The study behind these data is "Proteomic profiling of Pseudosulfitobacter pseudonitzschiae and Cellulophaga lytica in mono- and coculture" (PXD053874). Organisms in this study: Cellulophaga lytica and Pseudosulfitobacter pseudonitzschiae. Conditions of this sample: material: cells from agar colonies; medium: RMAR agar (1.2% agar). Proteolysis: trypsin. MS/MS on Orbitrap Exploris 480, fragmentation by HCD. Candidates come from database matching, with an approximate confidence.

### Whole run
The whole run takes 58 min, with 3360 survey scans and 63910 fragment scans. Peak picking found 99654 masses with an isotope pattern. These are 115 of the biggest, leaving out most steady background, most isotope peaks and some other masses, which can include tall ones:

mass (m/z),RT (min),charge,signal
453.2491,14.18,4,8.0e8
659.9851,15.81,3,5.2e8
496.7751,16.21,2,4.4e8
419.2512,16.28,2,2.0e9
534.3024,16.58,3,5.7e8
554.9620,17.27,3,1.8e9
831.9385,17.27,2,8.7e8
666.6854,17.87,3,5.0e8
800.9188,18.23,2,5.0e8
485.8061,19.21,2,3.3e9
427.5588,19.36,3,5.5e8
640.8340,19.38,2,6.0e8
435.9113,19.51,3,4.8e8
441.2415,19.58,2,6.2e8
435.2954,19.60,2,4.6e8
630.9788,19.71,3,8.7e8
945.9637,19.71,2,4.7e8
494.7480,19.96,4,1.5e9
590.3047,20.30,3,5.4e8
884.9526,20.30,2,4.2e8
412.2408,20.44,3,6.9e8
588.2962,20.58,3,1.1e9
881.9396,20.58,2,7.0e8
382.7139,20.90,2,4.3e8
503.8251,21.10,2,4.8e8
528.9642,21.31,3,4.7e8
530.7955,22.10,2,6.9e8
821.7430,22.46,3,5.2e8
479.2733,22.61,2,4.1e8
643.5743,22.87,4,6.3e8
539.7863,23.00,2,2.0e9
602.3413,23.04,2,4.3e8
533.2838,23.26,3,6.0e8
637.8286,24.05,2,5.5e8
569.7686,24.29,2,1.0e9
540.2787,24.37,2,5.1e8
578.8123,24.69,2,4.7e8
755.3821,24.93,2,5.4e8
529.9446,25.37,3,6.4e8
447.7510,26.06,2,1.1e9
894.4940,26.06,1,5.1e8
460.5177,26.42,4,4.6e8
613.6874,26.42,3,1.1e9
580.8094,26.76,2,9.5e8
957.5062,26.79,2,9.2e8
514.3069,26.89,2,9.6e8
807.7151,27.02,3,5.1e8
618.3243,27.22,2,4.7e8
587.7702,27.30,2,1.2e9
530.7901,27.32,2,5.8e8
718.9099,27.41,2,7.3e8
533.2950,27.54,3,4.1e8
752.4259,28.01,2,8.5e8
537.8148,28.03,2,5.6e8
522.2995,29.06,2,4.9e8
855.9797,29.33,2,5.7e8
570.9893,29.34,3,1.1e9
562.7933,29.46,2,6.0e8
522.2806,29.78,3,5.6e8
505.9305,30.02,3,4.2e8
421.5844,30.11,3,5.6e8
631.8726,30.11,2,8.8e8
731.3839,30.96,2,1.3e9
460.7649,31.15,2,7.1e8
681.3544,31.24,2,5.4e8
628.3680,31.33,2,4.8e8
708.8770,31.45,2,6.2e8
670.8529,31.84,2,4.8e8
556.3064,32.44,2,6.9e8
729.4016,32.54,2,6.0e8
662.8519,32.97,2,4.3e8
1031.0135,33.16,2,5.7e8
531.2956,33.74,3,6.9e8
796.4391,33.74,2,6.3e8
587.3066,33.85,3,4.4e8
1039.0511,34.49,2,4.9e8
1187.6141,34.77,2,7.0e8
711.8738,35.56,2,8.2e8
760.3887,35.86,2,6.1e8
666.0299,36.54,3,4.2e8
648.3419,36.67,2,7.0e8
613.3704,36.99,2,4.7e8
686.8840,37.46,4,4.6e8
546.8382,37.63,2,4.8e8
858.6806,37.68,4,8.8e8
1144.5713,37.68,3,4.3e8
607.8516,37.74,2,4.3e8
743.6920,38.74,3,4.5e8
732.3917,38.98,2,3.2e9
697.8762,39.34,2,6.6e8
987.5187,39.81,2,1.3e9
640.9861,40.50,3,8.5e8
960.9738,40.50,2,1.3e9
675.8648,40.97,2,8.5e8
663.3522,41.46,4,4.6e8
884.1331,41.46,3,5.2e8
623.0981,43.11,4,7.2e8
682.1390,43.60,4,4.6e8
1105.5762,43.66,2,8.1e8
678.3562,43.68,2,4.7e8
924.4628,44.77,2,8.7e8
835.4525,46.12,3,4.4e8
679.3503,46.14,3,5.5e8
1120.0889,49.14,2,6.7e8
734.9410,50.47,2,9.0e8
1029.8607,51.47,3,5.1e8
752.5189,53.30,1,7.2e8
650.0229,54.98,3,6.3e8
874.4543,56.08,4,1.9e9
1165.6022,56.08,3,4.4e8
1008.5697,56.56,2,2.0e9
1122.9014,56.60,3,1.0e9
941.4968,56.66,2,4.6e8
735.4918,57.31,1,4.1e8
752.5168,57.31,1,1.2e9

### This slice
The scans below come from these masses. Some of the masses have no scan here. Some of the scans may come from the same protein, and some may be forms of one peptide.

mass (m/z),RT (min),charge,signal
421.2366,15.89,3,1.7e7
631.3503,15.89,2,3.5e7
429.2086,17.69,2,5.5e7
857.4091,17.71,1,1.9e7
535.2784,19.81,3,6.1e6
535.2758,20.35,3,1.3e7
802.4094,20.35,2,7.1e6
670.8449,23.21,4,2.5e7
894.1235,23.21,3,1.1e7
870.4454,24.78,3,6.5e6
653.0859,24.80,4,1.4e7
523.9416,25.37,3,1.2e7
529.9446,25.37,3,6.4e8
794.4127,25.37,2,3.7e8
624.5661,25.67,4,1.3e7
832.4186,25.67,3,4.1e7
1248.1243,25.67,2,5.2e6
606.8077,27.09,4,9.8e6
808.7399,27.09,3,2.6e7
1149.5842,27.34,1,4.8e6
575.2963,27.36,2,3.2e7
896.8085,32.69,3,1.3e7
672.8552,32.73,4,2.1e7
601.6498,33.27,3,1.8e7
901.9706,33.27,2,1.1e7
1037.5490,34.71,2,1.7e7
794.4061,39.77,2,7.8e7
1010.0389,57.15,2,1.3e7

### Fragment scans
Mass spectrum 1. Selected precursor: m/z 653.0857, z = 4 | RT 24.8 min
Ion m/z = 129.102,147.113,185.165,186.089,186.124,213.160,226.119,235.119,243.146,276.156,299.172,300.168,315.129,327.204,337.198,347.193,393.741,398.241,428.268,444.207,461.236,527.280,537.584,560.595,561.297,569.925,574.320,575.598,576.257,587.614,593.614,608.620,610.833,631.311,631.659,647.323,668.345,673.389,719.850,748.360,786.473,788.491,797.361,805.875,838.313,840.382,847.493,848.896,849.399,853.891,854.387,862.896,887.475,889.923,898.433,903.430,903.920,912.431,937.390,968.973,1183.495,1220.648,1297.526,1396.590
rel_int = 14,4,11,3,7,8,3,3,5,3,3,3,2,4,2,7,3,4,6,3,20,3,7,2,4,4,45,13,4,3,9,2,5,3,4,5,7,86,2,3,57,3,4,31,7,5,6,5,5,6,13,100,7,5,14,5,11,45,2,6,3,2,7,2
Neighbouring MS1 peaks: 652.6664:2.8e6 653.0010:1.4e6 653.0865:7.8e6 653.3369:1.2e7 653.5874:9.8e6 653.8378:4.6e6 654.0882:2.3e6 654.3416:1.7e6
Ranked matches: {"GKNKPNFTPHVDCGDNVIVINAEK": 0.90}
Protein: Large ribosomal subunit protein uL13 (rplM, F0RC30)
Fragment ions:
mz,ion
862.896,b16²⁺
673.389,y6
786.473,y7
574.320,y5
912.431,b17²⁺
805.875,b15²⁺
461.236,y4
129.102,y1-H2O
854.387,b16-NH3²⁺
575.598,b16³⁺
185.165,internal-VI-CO
903.920,b17-NH3²⁺
213.160,internal-VI
887.475,b8
668.345,b12²⁺
347.193,y3
186.124,b2
537.584,b15³⁺
853.891,b16-H2O²⁺
968.973,b18²⁺
243.146,internal-KN
610.833,b11²⁺
903.430,b17-H2O²⁺
398.241,internal-VINA
561.297,b10²⁺
147.113,y1
327.204,internal-NVI
797.361,b15-NH3²⁺
300.168,b3
393.741,y7²⁺
276.156,y2
186.089,internal-NA
444.207,y4-NH3
235.119,internal-PH
299.172,internal-INA
748.360,b14²⁺
315.129,internal-NAE
1220.648,b11
719.850,b13²⁺
608.620,b17³⁺
337.198,y6²⁺

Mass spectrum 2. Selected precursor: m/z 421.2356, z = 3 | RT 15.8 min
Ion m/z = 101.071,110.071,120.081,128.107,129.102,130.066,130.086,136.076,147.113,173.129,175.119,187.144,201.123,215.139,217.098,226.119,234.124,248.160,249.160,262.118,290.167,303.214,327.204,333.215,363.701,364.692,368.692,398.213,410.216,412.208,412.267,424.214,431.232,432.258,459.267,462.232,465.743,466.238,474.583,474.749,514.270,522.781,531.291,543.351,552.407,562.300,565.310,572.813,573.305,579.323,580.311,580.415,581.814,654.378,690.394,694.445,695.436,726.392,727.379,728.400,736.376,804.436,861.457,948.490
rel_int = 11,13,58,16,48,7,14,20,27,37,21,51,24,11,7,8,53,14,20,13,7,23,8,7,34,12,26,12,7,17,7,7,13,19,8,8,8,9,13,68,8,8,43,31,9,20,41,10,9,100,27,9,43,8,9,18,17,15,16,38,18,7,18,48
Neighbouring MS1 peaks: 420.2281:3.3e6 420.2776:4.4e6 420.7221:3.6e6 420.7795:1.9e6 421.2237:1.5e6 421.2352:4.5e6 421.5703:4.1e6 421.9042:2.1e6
Ranked matches: {"VTLSGNKWQTK": 0.99}
Protein: Large ribosomal subunit protein uL13 (rplM, F0RC30)
Fragment ions:
mz,ion
474.749,y8²⁺
948.490,y8
129.102,y1-H2O
531.291,y9²⁺
581.814,y10²⁺
173.129,a2
147.113,y1
201.123,b2
562.300,y4
861.457,y7
130.086,y1-NH3
248.160,y2
431.232,y7²⁺
101.071,immonium Q
572.813,y10-H2O²⁺
690.394,y5
573.305,y10-NH3²⁺
466.238,y8-NH3²⁺
465.743,y8-H2O²⁺
522.781,y9-NH3²⁺
804.436,y6

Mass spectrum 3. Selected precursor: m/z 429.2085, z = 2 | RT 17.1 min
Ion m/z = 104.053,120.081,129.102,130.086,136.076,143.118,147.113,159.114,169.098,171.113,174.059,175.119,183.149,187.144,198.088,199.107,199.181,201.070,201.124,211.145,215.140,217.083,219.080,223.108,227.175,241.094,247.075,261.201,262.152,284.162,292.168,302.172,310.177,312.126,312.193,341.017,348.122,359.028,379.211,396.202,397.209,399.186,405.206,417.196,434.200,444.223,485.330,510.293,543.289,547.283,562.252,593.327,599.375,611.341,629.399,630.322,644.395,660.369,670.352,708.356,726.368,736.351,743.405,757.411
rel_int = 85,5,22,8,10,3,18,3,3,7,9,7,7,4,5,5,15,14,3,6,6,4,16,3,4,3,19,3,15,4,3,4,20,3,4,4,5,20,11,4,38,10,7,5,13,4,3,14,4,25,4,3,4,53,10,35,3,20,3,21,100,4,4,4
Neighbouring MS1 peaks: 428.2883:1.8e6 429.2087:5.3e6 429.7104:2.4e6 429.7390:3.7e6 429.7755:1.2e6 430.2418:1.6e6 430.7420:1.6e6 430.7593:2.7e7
Ranked matches: {"MDTLSYK": 0.99}
Protein: Large ribosomal subunit protein uL13 (rplM, F0RC30)
Fragment ions:
mz,ion
726.368,y6
104.053,immonium M
611.341,y5
397.209,y3
129.102,y1-H2O
708.356,y6-H2O
310.177,y2
247.075,b2
147.113,y1
219.080,a2
510.293,y4
136.076,immonium Y
130.086,y1-NH3
215.140,internal-TL
417.196,internal-DTLS
348.122,b3
187.144,internal-TL-CO
284.162,internal-TLS-H2O
217.083,internal-DT
302.172,internal-TLS
593.327,y5-H2O
201.124,internal-LS
292.168,y2-H2O
Probable second peptide in the scan: TPLLGDSR/2 at m/z 429.74, with y1 175.119, b2 199.107, y2 262.152, b3 312.193, y4 434.200, y5 547.283, y6 660.369

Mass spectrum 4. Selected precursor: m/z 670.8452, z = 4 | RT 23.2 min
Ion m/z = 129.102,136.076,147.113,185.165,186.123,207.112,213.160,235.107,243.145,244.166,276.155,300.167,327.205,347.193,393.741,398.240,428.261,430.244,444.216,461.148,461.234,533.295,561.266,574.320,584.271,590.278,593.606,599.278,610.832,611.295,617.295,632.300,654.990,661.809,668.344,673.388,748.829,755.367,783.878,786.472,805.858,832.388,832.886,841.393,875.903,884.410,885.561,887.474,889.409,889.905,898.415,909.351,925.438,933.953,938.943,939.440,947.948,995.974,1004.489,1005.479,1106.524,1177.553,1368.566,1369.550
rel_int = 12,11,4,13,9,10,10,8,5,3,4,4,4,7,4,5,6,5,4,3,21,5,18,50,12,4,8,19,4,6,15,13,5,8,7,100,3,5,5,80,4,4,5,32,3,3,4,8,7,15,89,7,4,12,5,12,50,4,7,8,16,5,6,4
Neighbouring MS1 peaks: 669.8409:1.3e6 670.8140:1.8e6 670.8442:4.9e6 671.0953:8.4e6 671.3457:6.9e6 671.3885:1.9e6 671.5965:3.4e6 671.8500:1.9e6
Against scan 1, this peptide measures about 71.04 Da heavier. Recurring here: scan 1's y1, y2, y3, y4, y5, y6, y7 and y7²⁺. Shifted by that mass, divided by the ion's charge: that scan's b13²⁺ to 755.367, b14²⁺ to 783.878, b15²⁺ to 841.393, b15³⁺ to 561.266, b16²⁺ to 898.415.
Ranked matches: {"GKNKPNFTPHVDC[+71.0371]GDNVIVINAEK": 0.90}
Protein: Large ribosomal subunit protein uL13 (rplM, F0RC30)
Fragment ions:
mz,ion
673.388,y6
898.415,b16²⁺
786.472,y7
947.948,b17²⁺
574.320,y5
841.393,b15²⁺
461.234,y4
599.278,b16³⁺
561.266,b15³⁺
889.905,b16-NH3²⁺
632.300,b17³⁺
185.165,internal-VI-CO
129.102,y1-H2O
939.440,b17-NH3²⁺
213.160,internal-VI
186.123,b2
887.474,b8
1004.489,b18²⁺
668.344,b12²⁺
347.193,y3
889.409,b16-H2O²⁺
428.261,b4
783.878,b14²⁺
938.943,b17-H2O²⁺
755.367,b13²⁺
243.145,internal-KN
398.240,internal-VINA
832.886,b15-NH3²⁺
147.113,y1
276.155,y2
995.974,b18-NH3²⁺
393.741,y7²⁺
610.832,b11²⁺
327.205,internal-NVI
300.167,b3
832.388,b15-H2O²⁺
461.148,internal-C[+71.0371]GDN

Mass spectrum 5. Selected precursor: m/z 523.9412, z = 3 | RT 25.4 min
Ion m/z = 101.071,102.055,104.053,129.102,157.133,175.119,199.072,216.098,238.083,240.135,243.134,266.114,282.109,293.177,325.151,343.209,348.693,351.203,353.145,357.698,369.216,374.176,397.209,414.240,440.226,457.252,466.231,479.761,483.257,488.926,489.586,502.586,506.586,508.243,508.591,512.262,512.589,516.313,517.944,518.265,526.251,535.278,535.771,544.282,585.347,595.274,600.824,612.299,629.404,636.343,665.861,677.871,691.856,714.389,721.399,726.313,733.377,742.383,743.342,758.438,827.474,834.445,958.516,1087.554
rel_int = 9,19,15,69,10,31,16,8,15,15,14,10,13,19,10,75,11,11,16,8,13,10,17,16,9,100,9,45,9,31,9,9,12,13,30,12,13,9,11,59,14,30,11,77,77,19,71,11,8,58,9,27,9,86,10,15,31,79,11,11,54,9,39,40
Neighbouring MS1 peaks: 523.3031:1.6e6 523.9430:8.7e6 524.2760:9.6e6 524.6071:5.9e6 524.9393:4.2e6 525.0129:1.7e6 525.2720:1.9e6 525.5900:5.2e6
Ranked matches: {"SQT(-h2o)AIEMLEKNPAR": 0.80, "QST(-h2o)AIEMLEKNPAR": 0.10}
Two adjacent residues could be the other way round.
Protein: Large ribosomal subunit protein uL13 (rplM, F0RC30), if the peptide is right
Fragment ions (best match):
mz,ion
457.252,y4
714.389,y6
585.347,y5
544.282,y9²⁺
343.209,y3
600.824,y10²⁺
518.265,p-NH3³⁺
636.343,y11²⁺
827.474,y7
479.761,y8²⁺
1087.554,y9
958.516,y8
733.377,y13-NH3²⁺
175.119,y1
535.278,y9-H2O²⁺
293.177,y5²⁺
595.274,b6-NH3
102.055,immonium E
397.209,internal-T(-h2o)AIE
414.240,y7²⁺
353.145,b4-NH3
199.072,b2-NH3
104.053,immonium M
726.313,b7-NH3
243.134,internal-IE
282.109,b3-NH3
743.342,b7
348.693,y6-H2O²⁺
612.299,b6
535.771,y9-NH3²⁺
374.176,internal-IEM
483.257,b5
440.226,y4-NH3
466.231,b5-NH3
101.071,immonium Q
357.698,y6²⁺
216.098,b2

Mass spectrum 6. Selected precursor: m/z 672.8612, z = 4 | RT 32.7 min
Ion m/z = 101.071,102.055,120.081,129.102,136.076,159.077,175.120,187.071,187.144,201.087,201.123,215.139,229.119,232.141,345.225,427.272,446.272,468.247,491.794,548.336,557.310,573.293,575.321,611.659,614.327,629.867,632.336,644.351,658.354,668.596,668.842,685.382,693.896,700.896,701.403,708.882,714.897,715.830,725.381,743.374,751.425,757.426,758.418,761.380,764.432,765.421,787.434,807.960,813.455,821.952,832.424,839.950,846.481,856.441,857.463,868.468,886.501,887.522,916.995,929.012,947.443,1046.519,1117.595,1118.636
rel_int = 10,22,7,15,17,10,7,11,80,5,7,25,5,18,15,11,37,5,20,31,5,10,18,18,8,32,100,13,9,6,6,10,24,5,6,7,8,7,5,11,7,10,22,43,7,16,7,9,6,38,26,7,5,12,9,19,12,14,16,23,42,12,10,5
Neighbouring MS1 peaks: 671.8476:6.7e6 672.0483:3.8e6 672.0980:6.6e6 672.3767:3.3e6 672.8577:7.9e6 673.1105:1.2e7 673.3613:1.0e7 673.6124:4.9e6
Ranked matches: {"TISANKATVSKEWLLVDAEGETLGR": 0.99}
Protein: Large ribosomal subunit protein uL13 (rplM, F0RC30)
Fragment ions:
mz,ion
632.336,y6
187.144,a2
761.380,y7
947.443,y9
446.272,y4
832.424,y8
215.139,b2
929.012,b17²⁺
102.055,immonium E
575.321,y5
232.141,y2
765.421,b14²⁺
345.225,y3
886.501,b9
1046.519,y10
743.374,y7-H2O
187.071,internal-DA
159.077,internal-SA
614.327,y6-H2O
175.120,y1
787.434,b8
201.123,internal-IS
708.882,b13²⁺
813.455,b15-NH3²⁺
557.310,y5-H2O
201.087,internal-AE

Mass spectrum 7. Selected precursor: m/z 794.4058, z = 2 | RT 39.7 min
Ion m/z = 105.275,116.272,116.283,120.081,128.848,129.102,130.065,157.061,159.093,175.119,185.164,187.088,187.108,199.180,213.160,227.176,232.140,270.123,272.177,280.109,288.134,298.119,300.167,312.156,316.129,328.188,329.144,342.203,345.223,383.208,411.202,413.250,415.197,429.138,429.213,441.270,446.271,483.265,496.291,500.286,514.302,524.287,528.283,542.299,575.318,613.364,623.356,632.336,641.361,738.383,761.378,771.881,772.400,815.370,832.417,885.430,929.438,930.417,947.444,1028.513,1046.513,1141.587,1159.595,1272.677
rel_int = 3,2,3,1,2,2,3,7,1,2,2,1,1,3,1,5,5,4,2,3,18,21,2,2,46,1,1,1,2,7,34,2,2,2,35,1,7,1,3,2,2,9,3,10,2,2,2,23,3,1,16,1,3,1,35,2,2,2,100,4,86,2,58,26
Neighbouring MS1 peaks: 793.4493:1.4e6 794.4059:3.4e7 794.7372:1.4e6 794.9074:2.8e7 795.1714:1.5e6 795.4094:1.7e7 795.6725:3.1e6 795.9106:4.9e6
Compared with scan 6, the neutral mass is about 1100.62 Da lighter. Recurring here: that scan's y3, y4, y5, y6, y7, y8, y9 and y10.
Ranked matches: {"EWLLVDAEGETLGR": 0.99}
Protein: Large ribosomal subunit protein uL13 (rplM, F0RC30)
Fragment ions:
mz,ion
947.444,y9
1046.513,y10
1159.595,y11
316.129,b2
429.213,b3
832.417,y8
411.202,b3-H2O
1272.677,y12
632.336,y6
298.119,b2-H2O
288.134,a2
761.378,y7
542.299,b4
524.287,b4-H2O
446.271,y4
227.176,internal-LL
232.140,y2
199.180,internal-LL-CO
641.361,b5
575.318,y5
929.438,y9-H2O
930.417,y9-NH3
514.302,a4
175.119,y1
345.223,y3
623.356,b5-H2O
1141.587,y11-H2O
185.164,internal-LV-CO
213.160,internal-LV
159.093,immonium W
441.270,internal-LLVD
738.383,b6-H2O
328.188,internal-LVD

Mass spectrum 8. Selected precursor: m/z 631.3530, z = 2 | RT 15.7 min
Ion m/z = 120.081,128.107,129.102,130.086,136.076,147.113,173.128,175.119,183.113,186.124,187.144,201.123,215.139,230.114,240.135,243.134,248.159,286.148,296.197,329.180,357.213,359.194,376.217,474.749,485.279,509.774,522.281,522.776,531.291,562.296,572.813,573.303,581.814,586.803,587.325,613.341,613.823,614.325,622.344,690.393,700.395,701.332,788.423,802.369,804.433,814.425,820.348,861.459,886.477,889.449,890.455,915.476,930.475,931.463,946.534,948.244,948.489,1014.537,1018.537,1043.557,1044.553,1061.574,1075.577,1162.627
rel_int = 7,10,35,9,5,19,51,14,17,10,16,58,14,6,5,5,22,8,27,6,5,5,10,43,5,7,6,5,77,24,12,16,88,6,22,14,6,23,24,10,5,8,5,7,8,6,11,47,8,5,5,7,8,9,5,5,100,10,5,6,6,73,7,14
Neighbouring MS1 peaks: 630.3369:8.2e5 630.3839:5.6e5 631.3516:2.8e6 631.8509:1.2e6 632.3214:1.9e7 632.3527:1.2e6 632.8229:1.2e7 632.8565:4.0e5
The same neutral mass as scan 2, at another charge and at about the same time. Shared peaks include that scan's y4, y5, y6, y7, y8, y8²⁺, y9²⁺ and y10²⁺.
Ranked matches: {"VTLSGNKWQTK": 0.99}
Protein: Large ribosomal subunit protein uL13 (rplM, F0RC30)
Fragment ions:
mz,ion
948.489,y8
581.814,y10²⁺
531.291,y9²⁺
1061.574,y9
201.123,b2
173.128,a2
861.459,y7
474.749,y8²⁺
129.102,y1-H2O
296.197,b3-H2O
622.344,p-H2O²⁺
562.296,y4
248.159,y2
147.113,y1
183.113,b2-H2O
187.144,internal-TL-CO
573.303,y10-NH3²⁺
215.139,internal-TL
1162.627,y10
572.813,y10-H2O²⁺
690.393,y5
1014.537,b9
376.217,y3
931.463,y8-NH3
130.086,y1-NH3
804.433,y6
930.475,y8-H2O
886.477,b8
522.281,y9-H2O²⁺
1043.557,y9-H2O
1044.553,y9-NH3
230.114,internal-QT
522.776,y9-NH3²⁺
359.194,y3-NH3
700.395,b7

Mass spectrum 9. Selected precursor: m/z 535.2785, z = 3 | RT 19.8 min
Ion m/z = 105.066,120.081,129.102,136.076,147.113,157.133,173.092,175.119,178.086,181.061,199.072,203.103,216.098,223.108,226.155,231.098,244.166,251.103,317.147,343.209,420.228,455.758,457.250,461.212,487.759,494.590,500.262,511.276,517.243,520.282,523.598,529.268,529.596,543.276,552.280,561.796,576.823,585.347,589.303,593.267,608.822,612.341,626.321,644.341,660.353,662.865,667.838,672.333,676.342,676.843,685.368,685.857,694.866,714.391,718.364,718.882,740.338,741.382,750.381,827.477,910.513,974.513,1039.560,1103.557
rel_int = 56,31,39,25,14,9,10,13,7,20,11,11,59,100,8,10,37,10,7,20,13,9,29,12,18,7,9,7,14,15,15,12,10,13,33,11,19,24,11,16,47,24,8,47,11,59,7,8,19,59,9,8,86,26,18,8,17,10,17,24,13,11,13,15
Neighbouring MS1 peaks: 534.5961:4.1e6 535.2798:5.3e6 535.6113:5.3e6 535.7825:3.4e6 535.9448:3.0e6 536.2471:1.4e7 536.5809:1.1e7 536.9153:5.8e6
Ranked matches: {"SQTAIEM(ox)LEKNPAR": 0.99}
Protein: Large ribosomal subunit protein uL13 (rplM, F0RC30)
Fragment ions:
mz,ion
694.866,y12²⁺
662.865,y12-CH4SO²⁺
216.098,b2
608.822,y10²⁺
644.341,y11²⁺
552.280,y9²⁺
457.250,y4
714.391,y6
585.347,y5
612.341,y11-CH4SO²⁺
827.477,y7
343.209,y3
576.823,y10-CH4SO²⁺
487.759,y8²⁺
750.381,y13-NH3²⁺
520.282,y9-CH4SO²⁺
1103.557,y9
543.276,y9-H2O²⁺
175.119,y1
1039.560,y9-CH4SO
910.513,y8-CH4SO
529.268,p-H2O³⁺
199.072,b2-NH3
974.513,y8
529.596,p-NH3³⁺
455.758,y8-CH4SO²⁺
685.857,y12-H2O²⁺
317.147,b3

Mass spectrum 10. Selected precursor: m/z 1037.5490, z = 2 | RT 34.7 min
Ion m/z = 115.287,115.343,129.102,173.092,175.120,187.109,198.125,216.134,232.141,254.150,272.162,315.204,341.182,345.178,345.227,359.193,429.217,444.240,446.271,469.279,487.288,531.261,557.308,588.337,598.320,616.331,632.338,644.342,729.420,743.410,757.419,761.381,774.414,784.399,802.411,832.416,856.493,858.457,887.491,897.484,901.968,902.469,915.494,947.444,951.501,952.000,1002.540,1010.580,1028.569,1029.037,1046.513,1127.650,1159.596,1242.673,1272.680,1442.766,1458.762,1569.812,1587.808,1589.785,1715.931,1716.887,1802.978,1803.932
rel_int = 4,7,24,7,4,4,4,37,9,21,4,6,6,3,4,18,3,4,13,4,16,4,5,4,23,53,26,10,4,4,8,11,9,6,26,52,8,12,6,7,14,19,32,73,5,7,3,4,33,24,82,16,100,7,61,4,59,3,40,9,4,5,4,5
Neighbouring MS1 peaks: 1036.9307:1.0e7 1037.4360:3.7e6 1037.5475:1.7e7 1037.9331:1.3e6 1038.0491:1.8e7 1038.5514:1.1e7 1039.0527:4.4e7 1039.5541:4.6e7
Relative to scan 7, the neutral mass is about 486.29 Da heavier. Recurring here: scan 7's y4, y6, y7, y8, y9, y10, y11 and y12. Moved by the same mass: that scan's b2 to 802.411 (b7 here), b3 to 915.494 (b8 here), b5 to 1127.650 (b10 here).
Ranked matches: {"ATVSKEWLLVDAEGETLGR": 0.99}
Protein: Large ribosomal subunit protein uL13 (rplM, F0RC30)
Fragment ions:
mz,ion
1159.596,y11
1046.513,y10
947.444,y9
1272.680,y12
1458.762,y13
616.331,b6
832.416,y8
1587.808,y14
216.134,internal-SK
915.494,b8
632.338,y6
802.411,b7
1029.037,p-NH3²⁺
598.320,b6-H2O
254.150,b3-H2O
902.469,y16²⁺+i
359.193,b4
1127.650,b10
487.288,b5
901.968,y16²⁺
446.271,y4
858.457,y15²⁺
761.381,y7
232.141,y2
774.414,a7
1242.673,b11
173.092,b2
952.000,y17²⁺+i
897.484,b8-H2O
784.399,b7-H2O
315.204,internal-VSK
341.182,b4-H2O
951.501,y17²⁺
557.308,y5-H2O
345.227,y3
531.261,internal-SKEW
175.120,y1
272.162,b3
187.109,internal-VS
1442.766,b13
588.337,a6
198.125,internal-SK-H2O
469.279,b5-H2O
345.178,internal-SKE
429.217,internal-EWL

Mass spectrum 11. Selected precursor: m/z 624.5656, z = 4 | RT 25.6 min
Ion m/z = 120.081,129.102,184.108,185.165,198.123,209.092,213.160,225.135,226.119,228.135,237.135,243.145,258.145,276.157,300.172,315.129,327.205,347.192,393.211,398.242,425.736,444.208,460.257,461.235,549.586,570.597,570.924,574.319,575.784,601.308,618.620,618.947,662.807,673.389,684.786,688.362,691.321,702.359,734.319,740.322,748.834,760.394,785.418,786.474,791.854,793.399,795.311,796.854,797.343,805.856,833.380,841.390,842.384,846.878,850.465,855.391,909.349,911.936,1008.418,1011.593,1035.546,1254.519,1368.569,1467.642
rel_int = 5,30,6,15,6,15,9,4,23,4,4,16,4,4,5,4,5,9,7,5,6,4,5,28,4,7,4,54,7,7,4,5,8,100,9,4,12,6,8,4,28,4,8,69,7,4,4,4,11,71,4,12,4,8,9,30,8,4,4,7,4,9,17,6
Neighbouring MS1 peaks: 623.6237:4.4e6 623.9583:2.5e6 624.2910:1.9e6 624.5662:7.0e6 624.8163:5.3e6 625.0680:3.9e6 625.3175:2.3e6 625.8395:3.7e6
Compared with scan 4, the neutral mass is about 185.12 Da lighter. Recurring here: scan 4's y2, y3, y4, y5, y6 and y7. Shifted by that mass, divided by the ion's charge: that scan's b4 to 243.145 (b2 here), b8 to 702.359 (b6 here), b12²⁺ to 575.784 (b10²⁺ here), b13²⁺ to 662.807 (b11²⁺ here), b14²⁺ to 691.321 (b12²⁺ here).
Ranked matches: {"NKPNFTPHVDC[+71.0371]GDNVIVINAEK": 0.90}
Protein: Large ribosomal subunit protein uL13 (rplM, F0RC30)
Fragment ions:
mz,ion
673.389,y6
805.856,b14²⁺
786.474,y7
574.319,y5
855.391,b15²⁺
129.102,y1-H2O
461.235,y4
748.834,b13²⁺
226.119,b2-NH3
243.145,b2
185.165,internal-VI-CO
691.321,b12²⁺
797.343,b14-NH3²⁺
213.160,internal-VI
347.192,y3
662.807,b11²⁺
846.878,b15-NH3²⁺
570.597,b15³⁺
575.784,b10²⁺
601.308,b5
702.359,b6
120.081,immonium F
398.242,internal-VINA
327.205,internal-NVI
1035.546,b9
276.157,y2
258.145,y2-H2O
911.936,b16²⁺
740.322,b13-NH3²⁺
237.135,internal-HV
225.135,b2-H2O
228.135,internal-IN
444.208,y4-NH3
315.129,internal-NAE
796.854,b14-H2O²⁺

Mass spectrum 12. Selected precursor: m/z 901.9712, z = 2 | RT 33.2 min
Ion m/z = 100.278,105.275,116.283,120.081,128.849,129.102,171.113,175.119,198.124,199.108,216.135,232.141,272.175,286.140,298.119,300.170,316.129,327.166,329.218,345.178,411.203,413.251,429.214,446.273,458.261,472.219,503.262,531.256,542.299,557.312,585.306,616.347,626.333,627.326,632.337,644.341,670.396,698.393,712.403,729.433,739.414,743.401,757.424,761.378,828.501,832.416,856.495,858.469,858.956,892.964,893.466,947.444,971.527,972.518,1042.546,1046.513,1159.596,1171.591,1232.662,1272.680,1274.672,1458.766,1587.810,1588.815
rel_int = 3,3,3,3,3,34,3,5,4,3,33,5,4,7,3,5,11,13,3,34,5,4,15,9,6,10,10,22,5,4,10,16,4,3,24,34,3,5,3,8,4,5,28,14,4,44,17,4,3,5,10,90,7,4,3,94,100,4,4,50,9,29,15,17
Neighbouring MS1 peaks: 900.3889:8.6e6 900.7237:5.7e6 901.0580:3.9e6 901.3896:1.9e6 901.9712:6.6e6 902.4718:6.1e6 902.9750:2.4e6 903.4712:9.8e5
Compared with scan 7, this peptide measures about 215.13 Da heavier. Recurring here: that scan's y4, y6, y7, y8, y9, y10, y11 and y12. Shifted by that mass: that scan's b2 to 531.256 (b4 here), b3 to 644.341 (b5 here), b4 to 757.424 (b6 here), b5 to 856.495 (b7 here).
Ranked matches: {"SKEWLLVDAEGETLGR": 0.99}
Protein: Large ribosomal subunit protein uL13 (rplM, F0RC30)
Fragment ions:
mz,ion
1159.596,y11
1046.513,y10
947.444,y9
1272.680,y12
832.416,y8
345.178,b3
644.341,b5
216.135,b2
1458.766,y13
757.424,b6
632.337,y6
531.256,b4
856.495,b7
1588.815,y14+i
616.347,a5
1587.810,y14
429.214,internal-EWL
761.378,y7
327.166,b3-H2O
316.129,internal-EW
503.262,a4
446.273,y4
729.433,a6
286.140,internal-VDA
971.527,b8
411.203,internal-EWL-H2O
232.141,y2
175.119,y1
300.170,internal-WL
542.299,internal-EWLL
892.964,p-H2O²⁺
557.312,internal-KEWL
198.124,b2-H2O
626.333,b5-H2O
828.501,a7
272.175,internal-WL-CO
739.414,b6-H2O
1171.591,b10
171.113,internal-LG
199.108,b2-NH3
298.119,internal-EW-H2O

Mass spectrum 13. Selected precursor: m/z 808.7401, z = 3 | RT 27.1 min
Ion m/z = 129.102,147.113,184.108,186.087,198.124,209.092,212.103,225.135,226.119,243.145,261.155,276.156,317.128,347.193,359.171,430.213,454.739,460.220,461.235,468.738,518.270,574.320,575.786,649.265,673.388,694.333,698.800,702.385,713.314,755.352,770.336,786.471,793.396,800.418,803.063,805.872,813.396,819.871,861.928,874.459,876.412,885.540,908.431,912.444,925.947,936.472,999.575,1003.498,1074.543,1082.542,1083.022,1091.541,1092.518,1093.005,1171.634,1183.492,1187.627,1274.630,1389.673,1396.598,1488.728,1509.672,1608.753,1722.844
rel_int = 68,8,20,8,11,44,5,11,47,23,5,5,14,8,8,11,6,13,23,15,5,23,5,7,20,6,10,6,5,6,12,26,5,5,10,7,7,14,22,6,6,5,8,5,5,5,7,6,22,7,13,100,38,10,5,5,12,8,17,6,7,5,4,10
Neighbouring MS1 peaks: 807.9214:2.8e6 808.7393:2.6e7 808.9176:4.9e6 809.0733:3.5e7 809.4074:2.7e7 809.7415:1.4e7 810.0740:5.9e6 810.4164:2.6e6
Compared with scan 11, the neutral mass is about 71.03 Da lighter. Shared peaks include that scan's b2, b10²⁺, y2, y3, y4, y5, y6 and y7. Shifted by that mass, divided by the ion's charge: scan 11's b13²⁺ to 713.314, b14²⁺ to 770.336, b15²⁺ to 819.871, b16²⁺ to 876.412.
Ranked matches: {"NKPNFTPHVDCGDNVIVINAEK": 0.90}
Protein: Large ribosomal subunit protein uL13 (rplM, F0RC30)
Fragment ions:
mz,ion
1091.541,y20²⁺
129.102,y1-H2O
226.119,b2-NH3
786.471,y7
243.145,b2
461.235,y4
574.320,y5
861.928,y16²⁺
673.388,y6
184.108,internal-PN-CO
1389.673,y13
468.738,b8²⁺
819.871,b15²⁺
1083.022,y20-NH3²⁺
460.220,b8-NH3²⁺
770.336,b14²⁺
225.135,b2-H2O
1722.844,y16
803.063,p-NH3³⁺
359.171,internal-PNF
1274.630,y12
186.087,internal-NA
347.193,y3
147.113,y1
813.396,y15²⁺
999.575,y9
1488.728,y14
876.412,b16²⁺
694.333,internal-PNFTPH
276.156,y2
518.270,b9²⁺
713.314,b13²⁺
212.103,internal-PN
936.472,b8
575.786,b10²⁺
885.540,y8
925.947,b17²⁺
1171.634,y11
912.444,y17²⁺

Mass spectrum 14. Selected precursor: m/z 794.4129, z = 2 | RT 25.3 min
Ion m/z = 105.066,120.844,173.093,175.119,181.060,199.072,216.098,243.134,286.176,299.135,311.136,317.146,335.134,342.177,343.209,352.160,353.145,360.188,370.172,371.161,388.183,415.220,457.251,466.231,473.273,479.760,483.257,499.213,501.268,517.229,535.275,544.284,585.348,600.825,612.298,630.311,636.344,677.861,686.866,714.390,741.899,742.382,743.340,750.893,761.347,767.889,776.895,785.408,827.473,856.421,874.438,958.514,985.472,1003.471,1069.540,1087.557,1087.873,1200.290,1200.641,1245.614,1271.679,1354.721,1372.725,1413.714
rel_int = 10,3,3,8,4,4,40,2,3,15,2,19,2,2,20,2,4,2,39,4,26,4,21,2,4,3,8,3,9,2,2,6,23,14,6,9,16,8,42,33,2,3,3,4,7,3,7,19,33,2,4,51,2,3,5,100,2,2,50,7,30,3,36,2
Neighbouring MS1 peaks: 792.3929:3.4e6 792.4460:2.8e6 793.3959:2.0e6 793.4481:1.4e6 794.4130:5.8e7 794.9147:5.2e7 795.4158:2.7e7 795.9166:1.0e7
Relative to scan 9, this peptide measures about 16.00 Da lighter. The peaks in common include scan 9's b2, b3, y1, y3, y4, y5, y6 and y7. Moved by the same mass, divided by the ion's charge: scan 9's y8 to 958.514, y8²⁺ to 479.760, y9 to 1087.557, y9²⁺ to 544.284, y10²⁺ to 600.825.
Ranked matches: {"SQTAIEMLEKNPAR": 0.99}
Protein: Large ribosomal subunit protein uL13 (rplM, F0RC30)
Fragment ions:
mz,ion
1087.557,y9
958.514,y8
1200.641,y10
686.866,y12²⁺
216.098,b2
370.172,b4-H2O
1372.725,y12
714.390,y6
827.473,y7
1271.679,y11
388.183,b4
585.348,y5
457.251,y4
343.209,y3
785.408,p-H2O²⁺
317.146,b3
636.344,y11²⁺
299.135,b3-H2O
600.825,y10²⁺
501.268,b5
630.311,b6
483.257,b5-H2O
175.119,y1
677.861,y12-H2O²⁺
761.347,b7
1245.614,b11
612.298,b6-H2O
544.284,y9²⁺
1069.540,y9-H2O
473.273,a5
199.072,b2-NH3
874.438,b8
415.220,internal-TAIE
750.893,y13²⁺
742.382,y13-NH3²⁺
479.760,y8²⁺
286.176,internal-TAI
743.340,b7-H2O
173.093,internal-TA
1003.471,b9
1354.721,y12-H2O
856.421,b8-H2O
243.134,internal-IE
1413.714,b13
535.275,y9-H2O²⁺
360.188,a4
985.472,b9-H2O

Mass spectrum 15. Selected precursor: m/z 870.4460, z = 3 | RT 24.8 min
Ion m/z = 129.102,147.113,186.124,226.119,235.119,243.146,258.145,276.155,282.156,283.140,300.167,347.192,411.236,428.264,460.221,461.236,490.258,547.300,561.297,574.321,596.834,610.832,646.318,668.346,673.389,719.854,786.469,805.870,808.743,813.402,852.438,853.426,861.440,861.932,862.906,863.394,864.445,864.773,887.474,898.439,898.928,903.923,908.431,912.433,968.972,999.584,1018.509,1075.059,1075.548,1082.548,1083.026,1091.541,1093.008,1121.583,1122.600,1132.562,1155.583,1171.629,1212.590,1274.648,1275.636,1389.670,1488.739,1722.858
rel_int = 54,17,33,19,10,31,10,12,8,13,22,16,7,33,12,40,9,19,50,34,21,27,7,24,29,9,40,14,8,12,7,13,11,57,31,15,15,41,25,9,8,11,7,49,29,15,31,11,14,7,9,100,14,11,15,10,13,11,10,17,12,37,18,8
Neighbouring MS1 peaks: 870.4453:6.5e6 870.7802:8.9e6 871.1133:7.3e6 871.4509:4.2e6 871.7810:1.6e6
The same neutral mass as scan 1, in a different charge state and at about the same time. Shared peaks include that scan's b18²⁺, y1, y2, y3, y4, y5, y6 and y7.
Ranked matches: {"GKNKPNFTPHVDCGDNVIVINAEK": 0.90}
Protein: Large ribosomal subunit protein uL13 (rplM, F0RC30)
Fragment ions:
mz,ion
1091.541,y20²⁺
861.932,y16²⁺
129.102,y1-H2O
561.297,b10²⁺
912.433,b17²⁺
864.773,p-NH3³⁺
786.469,y7
461.236,y4
1389.670,y13
574.321,y5
186.124,b2
428.264,b4
243.146,internal-KN
1018.509,b19²⁺
862.906,b16²⁺
968.972,b18²⁺
673.389,y6
610.832,b11²⁺
887.474,b8
668.346,b12²⁺
300.167,b3
1488.739,y14
147.113,y1
1274.648,y12
347.192,y3
864.445,p-H2O³⁺
999.584,y9
805.870,b15²⁺
853.426,y16-NH3²⁺
283.140,b3-NH3
1155.583,y21²⁺
813.402,y15²⁺
460.221,internal-PNFT
276.155,y2
1171.629,y11
1121.583,b10
1075.059,b20²⁺
903.923,b17-NH3²⁺
1212.590,y22²⁺
258.145,y2-H2O
235.119,internal-PH
1083.026,y20-NH3²⁺
719.854,b13²⁺
282.156,b3-H2O
808.743,y22³⁺
1722.858,y16
411.236,b4-NH3

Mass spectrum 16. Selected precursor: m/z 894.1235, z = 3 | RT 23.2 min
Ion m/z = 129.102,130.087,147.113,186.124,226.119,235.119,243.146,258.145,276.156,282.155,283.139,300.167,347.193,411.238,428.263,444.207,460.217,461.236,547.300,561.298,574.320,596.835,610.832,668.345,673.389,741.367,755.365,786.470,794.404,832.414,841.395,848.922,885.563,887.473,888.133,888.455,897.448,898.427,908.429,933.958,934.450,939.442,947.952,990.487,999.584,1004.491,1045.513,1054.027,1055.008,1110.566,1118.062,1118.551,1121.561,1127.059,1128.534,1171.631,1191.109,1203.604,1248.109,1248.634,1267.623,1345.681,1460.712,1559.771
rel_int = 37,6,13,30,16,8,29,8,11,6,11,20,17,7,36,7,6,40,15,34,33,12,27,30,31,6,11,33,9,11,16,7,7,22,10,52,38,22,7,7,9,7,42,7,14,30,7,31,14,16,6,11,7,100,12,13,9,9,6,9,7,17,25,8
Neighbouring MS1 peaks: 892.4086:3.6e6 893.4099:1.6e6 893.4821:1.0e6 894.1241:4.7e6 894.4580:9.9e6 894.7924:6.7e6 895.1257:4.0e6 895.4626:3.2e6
Same neutral mass as scan 4, in a different charge state and at about the same time. The peaks in common include scan 4's b18²⁺, y1, y2, y3, y4, y5, y6 and y7.
Ranked matches: {"GKNKPNFTPHVDC[+71.0371]GDNVIVINAEK": 0.90}
Protein: Large ribosomal subunit protein uL13 (rplM, F0RC30)
Fragment ions:
mz,ion
1127.059,y20²⁺
888.455,p-NH3³⁺
947.952,b17²⁺
461.236,y4
897.448,y16²⁺
129.102,y1-H2O
428.263,b4
561.298,b10²⁺
574.320,y5
786.470,y7
673.389,y6
1054.027,b19²⁺
668.345,b12²⁺
1004.491,b18²⁺
186.124,b2
243.146,internal-KN
610.832,b11²⁺
1460.712,y13
887.473,b8
300.167,b3
1345.681,y12
347.193,y3
1110.566,b20²⁺
841.395,b15²⁺
999.584,y9
147.113,y1
1171.631,y11
1118.551,y20-NH3²⁺
283.139,b3-NH3
755.365,b13²⁺
276.156,y2
832.414,y22³⁺
1191.109,y21²⁺
794.404,y21³⁺
258.145,y2-H2O
235.119,internal-PH
1559.771,y14
411.238,b4-NH3
848.922,y15²⁺
1267.623,b23²⁺
444.207,y4-NH3
1045.513,b19-NH3²⁺
939.442,b17-NH3²⁺
460.217,internal-PNFT
130.087,y1-NH3
282.155,b3-H2O

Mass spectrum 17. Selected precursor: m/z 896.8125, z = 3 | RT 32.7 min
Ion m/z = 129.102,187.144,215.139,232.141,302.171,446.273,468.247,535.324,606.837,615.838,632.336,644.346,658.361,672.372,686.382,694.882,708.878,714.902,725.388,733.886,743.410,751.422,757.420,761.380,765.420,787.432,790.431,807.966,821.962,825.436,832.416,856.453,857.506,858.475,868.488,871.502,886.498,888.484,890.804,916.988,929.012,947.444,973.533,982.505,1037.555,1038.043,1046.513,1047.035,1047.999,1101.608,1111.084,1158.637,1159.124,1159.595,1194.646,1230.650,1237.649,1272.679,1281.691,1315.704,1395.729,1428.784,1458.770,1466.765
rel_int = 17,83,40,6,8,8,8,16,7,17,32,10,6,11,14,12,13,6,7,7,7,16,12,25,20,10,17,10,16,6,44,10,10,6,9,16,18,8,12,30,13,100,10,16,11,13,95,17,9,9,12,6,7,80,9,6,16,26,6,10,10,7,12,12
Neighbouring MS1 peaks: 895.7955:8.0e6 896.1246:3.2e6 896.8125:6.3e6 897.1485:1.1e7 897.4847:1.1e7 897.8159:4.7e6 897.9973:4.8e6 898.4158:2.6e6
Same neutral mass as scan 6, in a different charge state and at about the same time. The peaks in common include scan 6's b17²⁺, y2, y4, y6, y7, y8, y9 and y10.
Ranked matches: {"TISANKATVSKEWLLVDAEGETLGR": 0.99}
Protein: Large ribosomal subunit protein uL13 (rplM, F0RC30)
Fragment ions:
mz,ion
947.444,y9
1046.513,y10
187.144,a2
1159.595,y11
832.416,y8
215.139,b2
632.336,y6
1272.679,y12
761.380,y7
765.420,b14²⁺
886.498,b9
615.838,b12²⁺
1237.649,y23²⁺
821.962,b15²⁺
871.502,b16²⁺
686.382,b7
708.878,b13²⁺
929.012,b17²⁺
1458.770,y13
890.804,p-H2O³⁺
1037.555,y19²⁺
787.432,b8
973.533,b10
868.488,b9-H2O
302.171,b3
446.273,y4
606.837,b12-H2O²⁺
825.436,y23³⁺
232.141,y2

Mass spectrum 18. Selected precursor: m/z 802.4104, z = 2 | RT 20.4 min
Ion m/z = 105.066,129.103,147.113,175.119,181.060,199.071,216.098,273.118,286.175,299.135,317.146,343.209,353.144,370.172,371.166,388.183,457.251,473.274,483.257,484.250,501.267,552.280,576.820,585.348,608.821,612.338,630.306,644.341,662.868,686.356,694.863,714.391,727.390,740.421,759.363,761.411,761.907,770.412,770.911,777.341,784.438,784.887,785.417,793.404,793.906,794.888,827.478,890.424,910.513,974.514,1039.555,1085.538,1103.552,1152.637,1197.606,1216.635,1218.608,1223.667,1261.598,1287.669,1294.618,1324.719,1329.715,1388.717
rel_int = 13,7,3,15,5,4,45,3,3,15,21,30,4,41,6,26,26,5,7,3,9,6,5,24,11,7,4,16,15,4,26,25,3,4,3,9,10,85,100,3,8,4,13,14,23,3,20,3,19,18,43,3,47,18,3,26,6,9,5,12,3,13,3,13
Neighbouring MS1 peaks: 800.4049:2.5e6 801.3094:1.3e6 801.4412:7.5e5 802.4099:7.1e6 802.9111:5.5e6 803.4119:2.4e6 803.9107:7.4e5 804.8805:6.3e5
Same neutral mass as scan 9, at another charge. Shared peaks include that scan's y6, y7, y8, y9, y9²⁺, y10²⁺, y11²⁺ and y12²⁺.
Ranked matches: {"SQTAIEM(ox)LEKNPAR": 0.99}
Protein: Large ribosomal subunit protein uL13 (rplM, F0RC30)
Fragment ions:
mz,ion
770.911,p-CH4SO²⁺+i
770.412,p-CH4SO²⁺
1103.552,y9
216.098,b2
1039.555,y9-CH4SO
370.172,b4-H2O
343.209,y3
694.863,y12²⁺
1216.635,y10
388.183,b4
457.251,y4
714.391,y6
585.348,y5
793.906,p-H2O²⁺+i
317.146,b3
827.478,y7
910.513,y8-CH4SO
974.514,y8
1152.637,y10-CH4SO
644.341,y11²⁺
299.135,b3-H2O
662.868,y12-CH4SO²⁺
175.119,y1
793.404,p-H2O²⁺
1388.717,y12
1324.719,y12-CH4SO
1287.669,y11
608.821,y10²⁺
501.267,b5
1223.667,y11-CH4SO
483.257,b5-H2O
612.338,y11-CH4SO²⁺
552.280,y9²⁺
473.274,a5
1261.598,b11
576.820,y10-CH4SO²⁺
630.306,b6
199.071,b2-NH3
686.356,y12-NH3²⁺
1197.606,b11-CH4SO
286.175,internal-TAI
777.341,b7
890.424,b8
1085.538,y9-H2O

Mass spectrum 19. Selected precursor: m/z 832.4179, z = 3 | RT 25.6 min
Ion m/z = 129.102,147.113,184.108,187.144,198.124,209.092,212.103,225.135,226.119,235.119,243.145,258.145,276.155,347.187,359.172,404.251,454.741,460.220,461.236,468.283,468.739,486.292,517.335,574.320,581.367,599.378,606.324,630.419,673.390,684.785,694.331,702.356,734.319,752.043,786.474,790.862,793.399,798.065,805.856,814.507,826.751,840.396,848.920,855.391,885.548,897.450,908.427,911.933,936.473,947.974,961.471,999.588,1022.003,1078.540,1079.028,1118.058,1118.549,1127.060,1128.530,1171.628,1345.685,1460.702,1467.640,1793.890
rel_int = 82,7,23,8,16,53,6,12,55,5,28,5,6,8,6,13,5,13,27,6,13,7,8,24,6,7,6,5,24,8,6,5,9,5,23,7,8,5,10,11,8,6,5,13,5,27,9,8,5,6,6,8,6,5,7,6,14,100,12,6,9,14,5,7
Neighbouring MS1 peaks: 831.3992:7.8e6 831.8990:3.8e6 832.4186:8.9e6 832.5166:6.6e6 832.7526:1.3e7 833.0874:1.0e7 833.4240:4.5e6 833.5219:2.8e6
Same neutral mass as scan 11, in a different charge state and at about the same time. The peaks in common include that scan's b14²⁺, b15²⁺, b16²⁺, y2, y4, y5, y6 and y7.
Ranked matches: {"NKPNFTPHVDC[+71.0371]GDNVIVINAEK": 0.90}
Protein: Large ribosomal subunit protein uL13 (rplM, F0RC30)
Fragment ions:
mz,ion
1127.060,y20²⁺
129.102,y1-H2O
226.119,b2-NH3
243.145,b2
461.236,y4
897.450,y16²⁺
673.390,y6
574.320,y5
786.474,y7
184.108,internal-PN-CO
1118.549,y20-NH3²⁺
1460.702,y13
460.220,b8-NH3²⁺
468.739,b8²⁺
855.391,b15²⁺
225.135,b2-H2O
805.856,b14²⁺
1345.685,y12
826.751,p-NH3³⁺
999.588,y9
911.933,b16²⁺
1793.890,y16
147.113,y1
947.974,y17²⁺
1171.628,y11
212.103,internal-PN
1118.058,y20-H2O²⁺
276.155,y2
694.331,internal-PNFTPH
961.471,b17²⁺
359.172,internal-PNF
936.473,b8
848.920,y15²⁺
702.356,b6
258.145,y2-H2O
885.548,y8
235.119,internal-PH
1078.540,y19²⁺

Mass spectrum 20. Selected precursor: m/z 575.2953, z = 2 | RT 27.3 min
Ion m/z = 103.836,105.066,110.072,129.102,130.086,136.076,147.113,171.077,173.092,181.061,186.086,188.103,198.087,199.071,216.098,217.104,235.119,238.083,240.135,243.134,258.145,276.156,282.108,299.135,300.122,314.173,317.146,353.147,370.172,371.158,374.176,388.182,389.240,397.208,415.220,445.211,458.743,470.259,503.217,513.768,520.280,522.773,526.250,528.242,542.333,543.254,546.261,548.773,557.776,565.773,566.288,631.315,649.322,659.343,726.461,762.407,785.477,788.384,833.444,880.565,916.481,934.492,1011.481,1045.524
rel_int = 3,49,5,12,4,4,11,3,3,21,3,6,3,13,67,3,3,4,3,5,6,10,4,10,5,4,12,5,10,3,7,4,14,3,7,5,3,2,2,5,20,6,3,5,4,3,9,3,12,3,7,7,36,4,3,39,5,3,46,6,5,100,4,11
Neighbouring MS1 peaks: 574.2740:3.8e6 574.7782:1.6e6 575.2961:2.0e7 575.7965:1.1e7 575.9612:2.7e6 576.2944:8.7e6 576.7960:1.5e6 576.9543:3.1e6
Relative to scan 14, this peptide measures about 438.24 Da lighter. Shared peaks include scan 14's b2, b3 and b4. Moved by the same mass: that scan's y5 to 147.113 (y1 here), y6 to 276.156 (y2 here), y7 to 389.240 (y3 here), y8 to 520.280 (y4 here), y9 to 649.322 (y5 here).
Ranked matches: {"SQTAIEMLEK": 0.99}
Protein: Large ribosomal subunit protein uL13 (rplM, F0RC30)
Fragment ions:
mz,ion
934.492,y8
216.098,b2
833.444,y7
762.407,y6
649.322,y5
520.280,y4
389.240,y3
199.071,b2-NH3
317.146,b3
129.102,y1-H2O
147.113,y1
1045.524,y9-NH3
299.135,b3-H2O
276.156,y2
370.172,b4-H2O
374.176,internal-IEM
631.315,y5-H2O
415.220,internal-TAIE
566.288,p-H2O²⁺
258.145,y2-H2O
522.773,y9-H2O²⁺
188.103,a2
445.211,internal-AIEM
916.481,y8-H2O
243.134,internal-IE
300.122,b3-NH3
314.173,internal-AIE
130.086,y1-NH3
388.182,b4
458.743,y8-H2O²⁺
173.092,internal-TA
198.087,b2-H2O
371.158,b4-NH3
503.217,internal-EMLE

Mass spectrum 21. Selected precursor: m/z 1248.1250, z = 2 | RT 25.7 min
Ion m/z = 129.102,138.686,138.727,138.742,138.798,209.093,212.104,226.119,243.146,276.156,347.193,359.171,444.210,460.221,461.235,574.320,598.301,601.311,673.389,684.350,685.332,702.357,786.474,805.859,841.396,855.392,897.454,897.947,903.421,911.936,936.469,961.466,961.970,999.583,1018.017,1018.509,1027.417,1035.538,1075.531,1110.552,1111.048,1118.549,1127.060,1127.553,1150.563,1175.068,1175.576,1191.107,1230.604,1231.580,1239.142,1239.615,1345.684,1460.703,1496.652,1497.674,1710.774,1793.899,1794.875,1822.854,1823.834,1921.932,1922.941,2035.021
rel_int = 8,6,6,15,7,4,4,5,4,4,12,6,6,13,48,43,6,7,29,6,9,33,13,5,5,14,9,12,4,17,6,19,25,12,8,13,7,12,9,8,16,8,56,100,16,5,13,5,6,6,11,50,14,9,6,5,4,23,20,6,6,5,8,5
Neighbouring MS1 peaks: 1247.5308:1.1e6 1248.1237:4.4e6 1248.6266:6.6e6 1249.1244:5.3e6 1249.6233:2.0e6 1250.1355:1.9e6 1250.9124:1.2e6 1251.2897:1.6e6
Same neutral mass as scan 11, in a different charge state and at about the same time. Shared peaks include scan 11's b15²⁺, b16²⁺, y2, y3, y4, y5, y6 and y7.
Ranked matches: {"NKPNFTPHVDC[+71.0371]GDNVIVINAEK": 0.90}
Protein: Large ribosomal subunit protein uL13 (rplM, F0RC30)
Fragment ions:
mz,ion
1127.553,y20²⁺+i
1127.060,y20²⁺
1239.615,p-NH3²⁺
461.235,y4
574.320,y5
702.357,b6
673.389,y6
961.970,b17²⁺+i
1793.899,y16
961.466,b17²⁺
911.936,b16²⁺
1150.563,b10
1111.048,b20²⁺+i
855.392,b15²⁺
1345.684,y12
460.221,internal-PNFT
1018.509,b9-NH3
786.474,y7
1035.538,b9
347.193,y3
999.583,y9
685.332,b6-NH3
1460.703,y13
897.454,y16²⁺
1110.552,b20²⁺
1018.017,b18²⁺
1922.941,b17+i
129.102,y1-H2O
1118.549,y20-NH3²⁺
601.311,b5
359.171,internal-PNF
1496.652,b13
444.210,y4-NH3
936.469,b8
684.350,b6-H2O
1822.854,b16
2035.021,b18
805.859,b14²⁺
226.119,b2-NH3
1191.107,y21²⁺
1921.932,b17
1175.068,b21²⁺
212.104,internal-PN
243.146,b2
276.156,y2
903.421,b16-NH3²⁺

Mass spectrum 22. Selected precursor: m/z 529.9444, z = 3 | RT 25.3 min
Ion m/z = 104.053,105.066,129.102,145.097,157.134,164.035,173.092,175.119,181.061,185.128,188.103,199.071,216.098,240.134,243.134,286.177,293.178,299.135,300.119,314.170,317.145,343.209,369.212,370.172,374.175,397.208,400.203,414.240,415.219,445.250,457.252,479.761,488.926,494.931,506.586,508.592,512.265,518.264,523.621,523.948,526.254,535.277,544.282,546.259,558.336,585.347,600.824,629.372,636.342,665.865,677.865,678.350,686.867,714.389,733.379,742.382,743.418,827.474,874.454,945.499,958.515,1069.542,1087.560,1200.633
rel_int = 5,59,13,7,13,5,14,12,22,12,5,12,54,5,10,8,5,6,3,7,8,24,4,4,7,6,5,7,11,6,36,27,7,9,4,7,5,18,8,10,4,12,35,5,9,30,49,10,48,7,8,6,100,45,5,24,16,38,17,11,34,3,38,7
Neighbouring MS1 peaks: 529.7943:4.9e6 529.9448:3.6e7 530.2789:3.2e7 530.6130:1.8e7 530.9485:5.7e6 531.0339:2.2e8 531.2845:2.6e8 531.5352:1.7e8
Same neutral mass as scan 14, at another charge and at about the same time. Shared peaks include that scan's y8, y8²⁺, y9, y9²⁺, y10, y10²⁺, y11²⁺ and y12²⁺.
Ranked matches: {"SQTAIEMLEKNPAR": 0.99}
Protein: Large ribosomal subunit protein uL13 (rplM, F0RC30)
Fragment ions:
mz,ion
686.867,y12²⁺
216.098,b2
600.824,y10²⁺
636.342,y11²⁺
714.389,y6
827.474,y7
1087.560,y9
457.252,y4
544.282,y9²⁺
958.515,y8
585.347,y5
479.761,y8²⁺
343.209,y3
742.382,y13-NH3²⁺
173.092,internal-TA
157.134,internal-AI-CO
185.128,internal-AI
175.119,y1
199.071,b2-NH3
535.277,y9-H2O²⁺
415.219,internal-TAIE
243.134,internal-IE
317.145,b3
286.177,internal-TAI
677.865,y12-H2O²⁺
1200.633,y10
414.240,y7²⁺
374.175,internal-IEM
314.170,internal-AIE
145.097,internal-TA-CO
678.350,y12-NH3²⁺
299.135,b3-H2O
104.053,immonium M
293.178,y5²⁺
188.103,a2
370.172,b4-H2O
1069.542,y9-H2O
300.119,b3-NH3

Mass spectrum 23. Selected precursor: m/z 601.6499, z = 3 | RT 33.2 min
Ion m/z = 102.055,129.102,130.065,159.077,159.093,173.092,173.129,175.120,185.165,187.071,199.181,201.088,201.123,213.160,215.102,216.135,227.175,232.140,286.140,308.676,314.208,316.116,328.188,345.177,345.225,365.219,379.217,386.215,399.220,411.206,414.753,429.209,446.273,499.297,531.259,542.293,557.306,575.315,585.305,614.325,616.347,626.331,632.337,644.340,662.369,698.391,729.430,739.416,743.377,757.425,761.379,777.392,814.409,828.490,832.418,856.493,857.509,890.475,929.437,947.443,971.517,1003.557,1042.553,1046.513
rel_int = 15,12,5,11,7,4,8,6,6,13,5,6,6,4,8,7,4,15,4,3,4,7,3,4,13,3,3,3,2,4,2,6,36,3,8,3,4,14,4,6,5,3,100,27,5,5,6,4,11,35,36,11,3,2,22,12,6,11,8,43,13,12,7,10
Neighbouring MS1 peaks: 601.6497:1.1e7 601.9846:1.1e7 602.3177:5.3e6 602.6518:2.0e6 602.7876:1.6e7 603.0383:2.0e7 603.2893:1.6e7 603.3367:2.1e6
Same neutral mass as scan 12, at another charge and at about the same time. Recurring here: scan 12's y1, y2, y4, y6, y7, y8, y9 and y10.
Ranked matches: {"SKEWLLVDAEGETLGR": 0.99}
Protein: Large ribosomal subunit protein uL13 (rplM, F0RC30)
Fragment ions:
mz,ion
632.337,y6
947.443,y9
446.273,y4
761.379,y7
757.425,b6
644.340,b5
832.418,y8
102.055,immonium E
232.140,y2
575.315,y5
971.517,b8
187.071,internal-DA
345.225,y3
856.493,b7
159.077,internal-DA-CO
777.392,b14-H2O²⁺
1046.513,y10
531.259,b4
215.102,internal-VD
929.437,y9-H2O
216.135,b2
316.116,internal-DAE
1042.553,b9
159.093,immonium W
614.325,y6-H2O
201.088,internal-AE
185.165,internal-LV-CO
175.120,y1
729.430,a6
199.181,internal-LL-CO
616.347,a5
213.160,internal-LV
557.306,y5-H2O
227.175,internal-LL
286.140,internal-VDA
345.177,b3
739.416,b6-H2O
173.092,b3²⁺
379.217,b6²⁺
328.188,internal-LVD
814.409,y8-H2O
626.331,b5-H2O

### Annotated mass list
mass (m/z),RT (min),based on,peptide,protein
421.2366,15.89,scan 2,VTLSGNKWQTK,rplM
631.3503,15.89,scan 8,VTLSGNKWQTK,rplM
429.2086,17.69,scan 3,MDTLSYK,rplM
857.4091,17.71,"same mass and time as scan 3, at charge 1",MDTLSYK,rplM
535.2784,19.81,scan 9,SQTAIEM(ox)LEKNPAR,rplM
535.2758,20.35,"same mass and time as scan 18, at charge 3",SQTAIEM(ox)LEKNPAR,rplM
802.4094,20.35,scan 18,SQTAIEM(ox)LEKNPAR,rplM
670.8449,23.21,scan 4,GKNKPNFTPHVDC[+71.0371]GDNVIVINAEK,rplM
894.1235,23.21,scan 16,GKNKPNFTPHVDC[+71.0371]GDNVIVINAEK,rplM
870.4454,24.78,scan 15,GKNKPNFTPHVDCGDNVIVINAEK,rplM
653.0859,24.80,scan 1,GKNKPNFTPHVDCGDNVIVINAEK,rplM
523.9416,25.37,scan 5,SQT(-h2o)AIEMLEKNPAR (uncertain),"rplM, if the peptide is right"
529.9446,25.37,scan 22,SQTAIEMLEKNPAR,rplM
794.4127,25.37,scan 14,SQTAIEMLEKNPAR,rplM
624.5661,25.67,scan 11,NKPNFTPHVDC[+71.0371]GDNVIVINAEK,rplM
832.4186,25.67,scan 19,NKPNFTPHVDC[+71.0371]GDNVIVINAEK,rplM
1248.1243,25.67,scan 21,NKPNFTPHVDC[+71.0371]GDNVIVINAEK,rplM
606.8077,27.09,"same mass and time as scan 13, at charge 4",NKPNFTPHVDCGDNVIVINAEK,rplM
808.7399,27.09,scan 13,NKPNFTPHVDCGDNVIVINAEK,rplM
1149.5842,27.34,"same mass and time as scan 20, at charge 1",SQTAIEMLEK,rplM
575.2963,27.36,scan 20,SQTAIEMLEK,rplM
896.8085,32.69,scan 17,TISANKATVSKEWLLVDAEGETLGR,rplM
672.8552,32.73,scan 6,TISANKATVSKEWLLVDAEGETLGR,rplM
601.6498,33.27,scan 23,SKEWLLVDAEGETLGR,rplM
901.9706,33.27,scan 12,SKEWLLVDAEGETLGR,rplM
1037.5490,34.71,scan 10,ATVSKEWLLVDAEGETLGR,rplM
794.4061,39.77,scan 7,EWLLVDAEGETLGR,rplM
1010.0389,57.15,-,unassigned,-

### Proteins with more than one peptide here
- Scans 1, 2, 3, 4, 6, 7, 8, 9, 10, 11, 12, 13, 14, 15, 16, 17, 18, 19, 20, 21, 22 and 23: 10 peptides of Large ribosomal subunit protein uL13 (rplM, F0RC30). These scans cover residues 1-32, 43-77 and 91-104 of its 150 residues. Scan 5 may belong here too.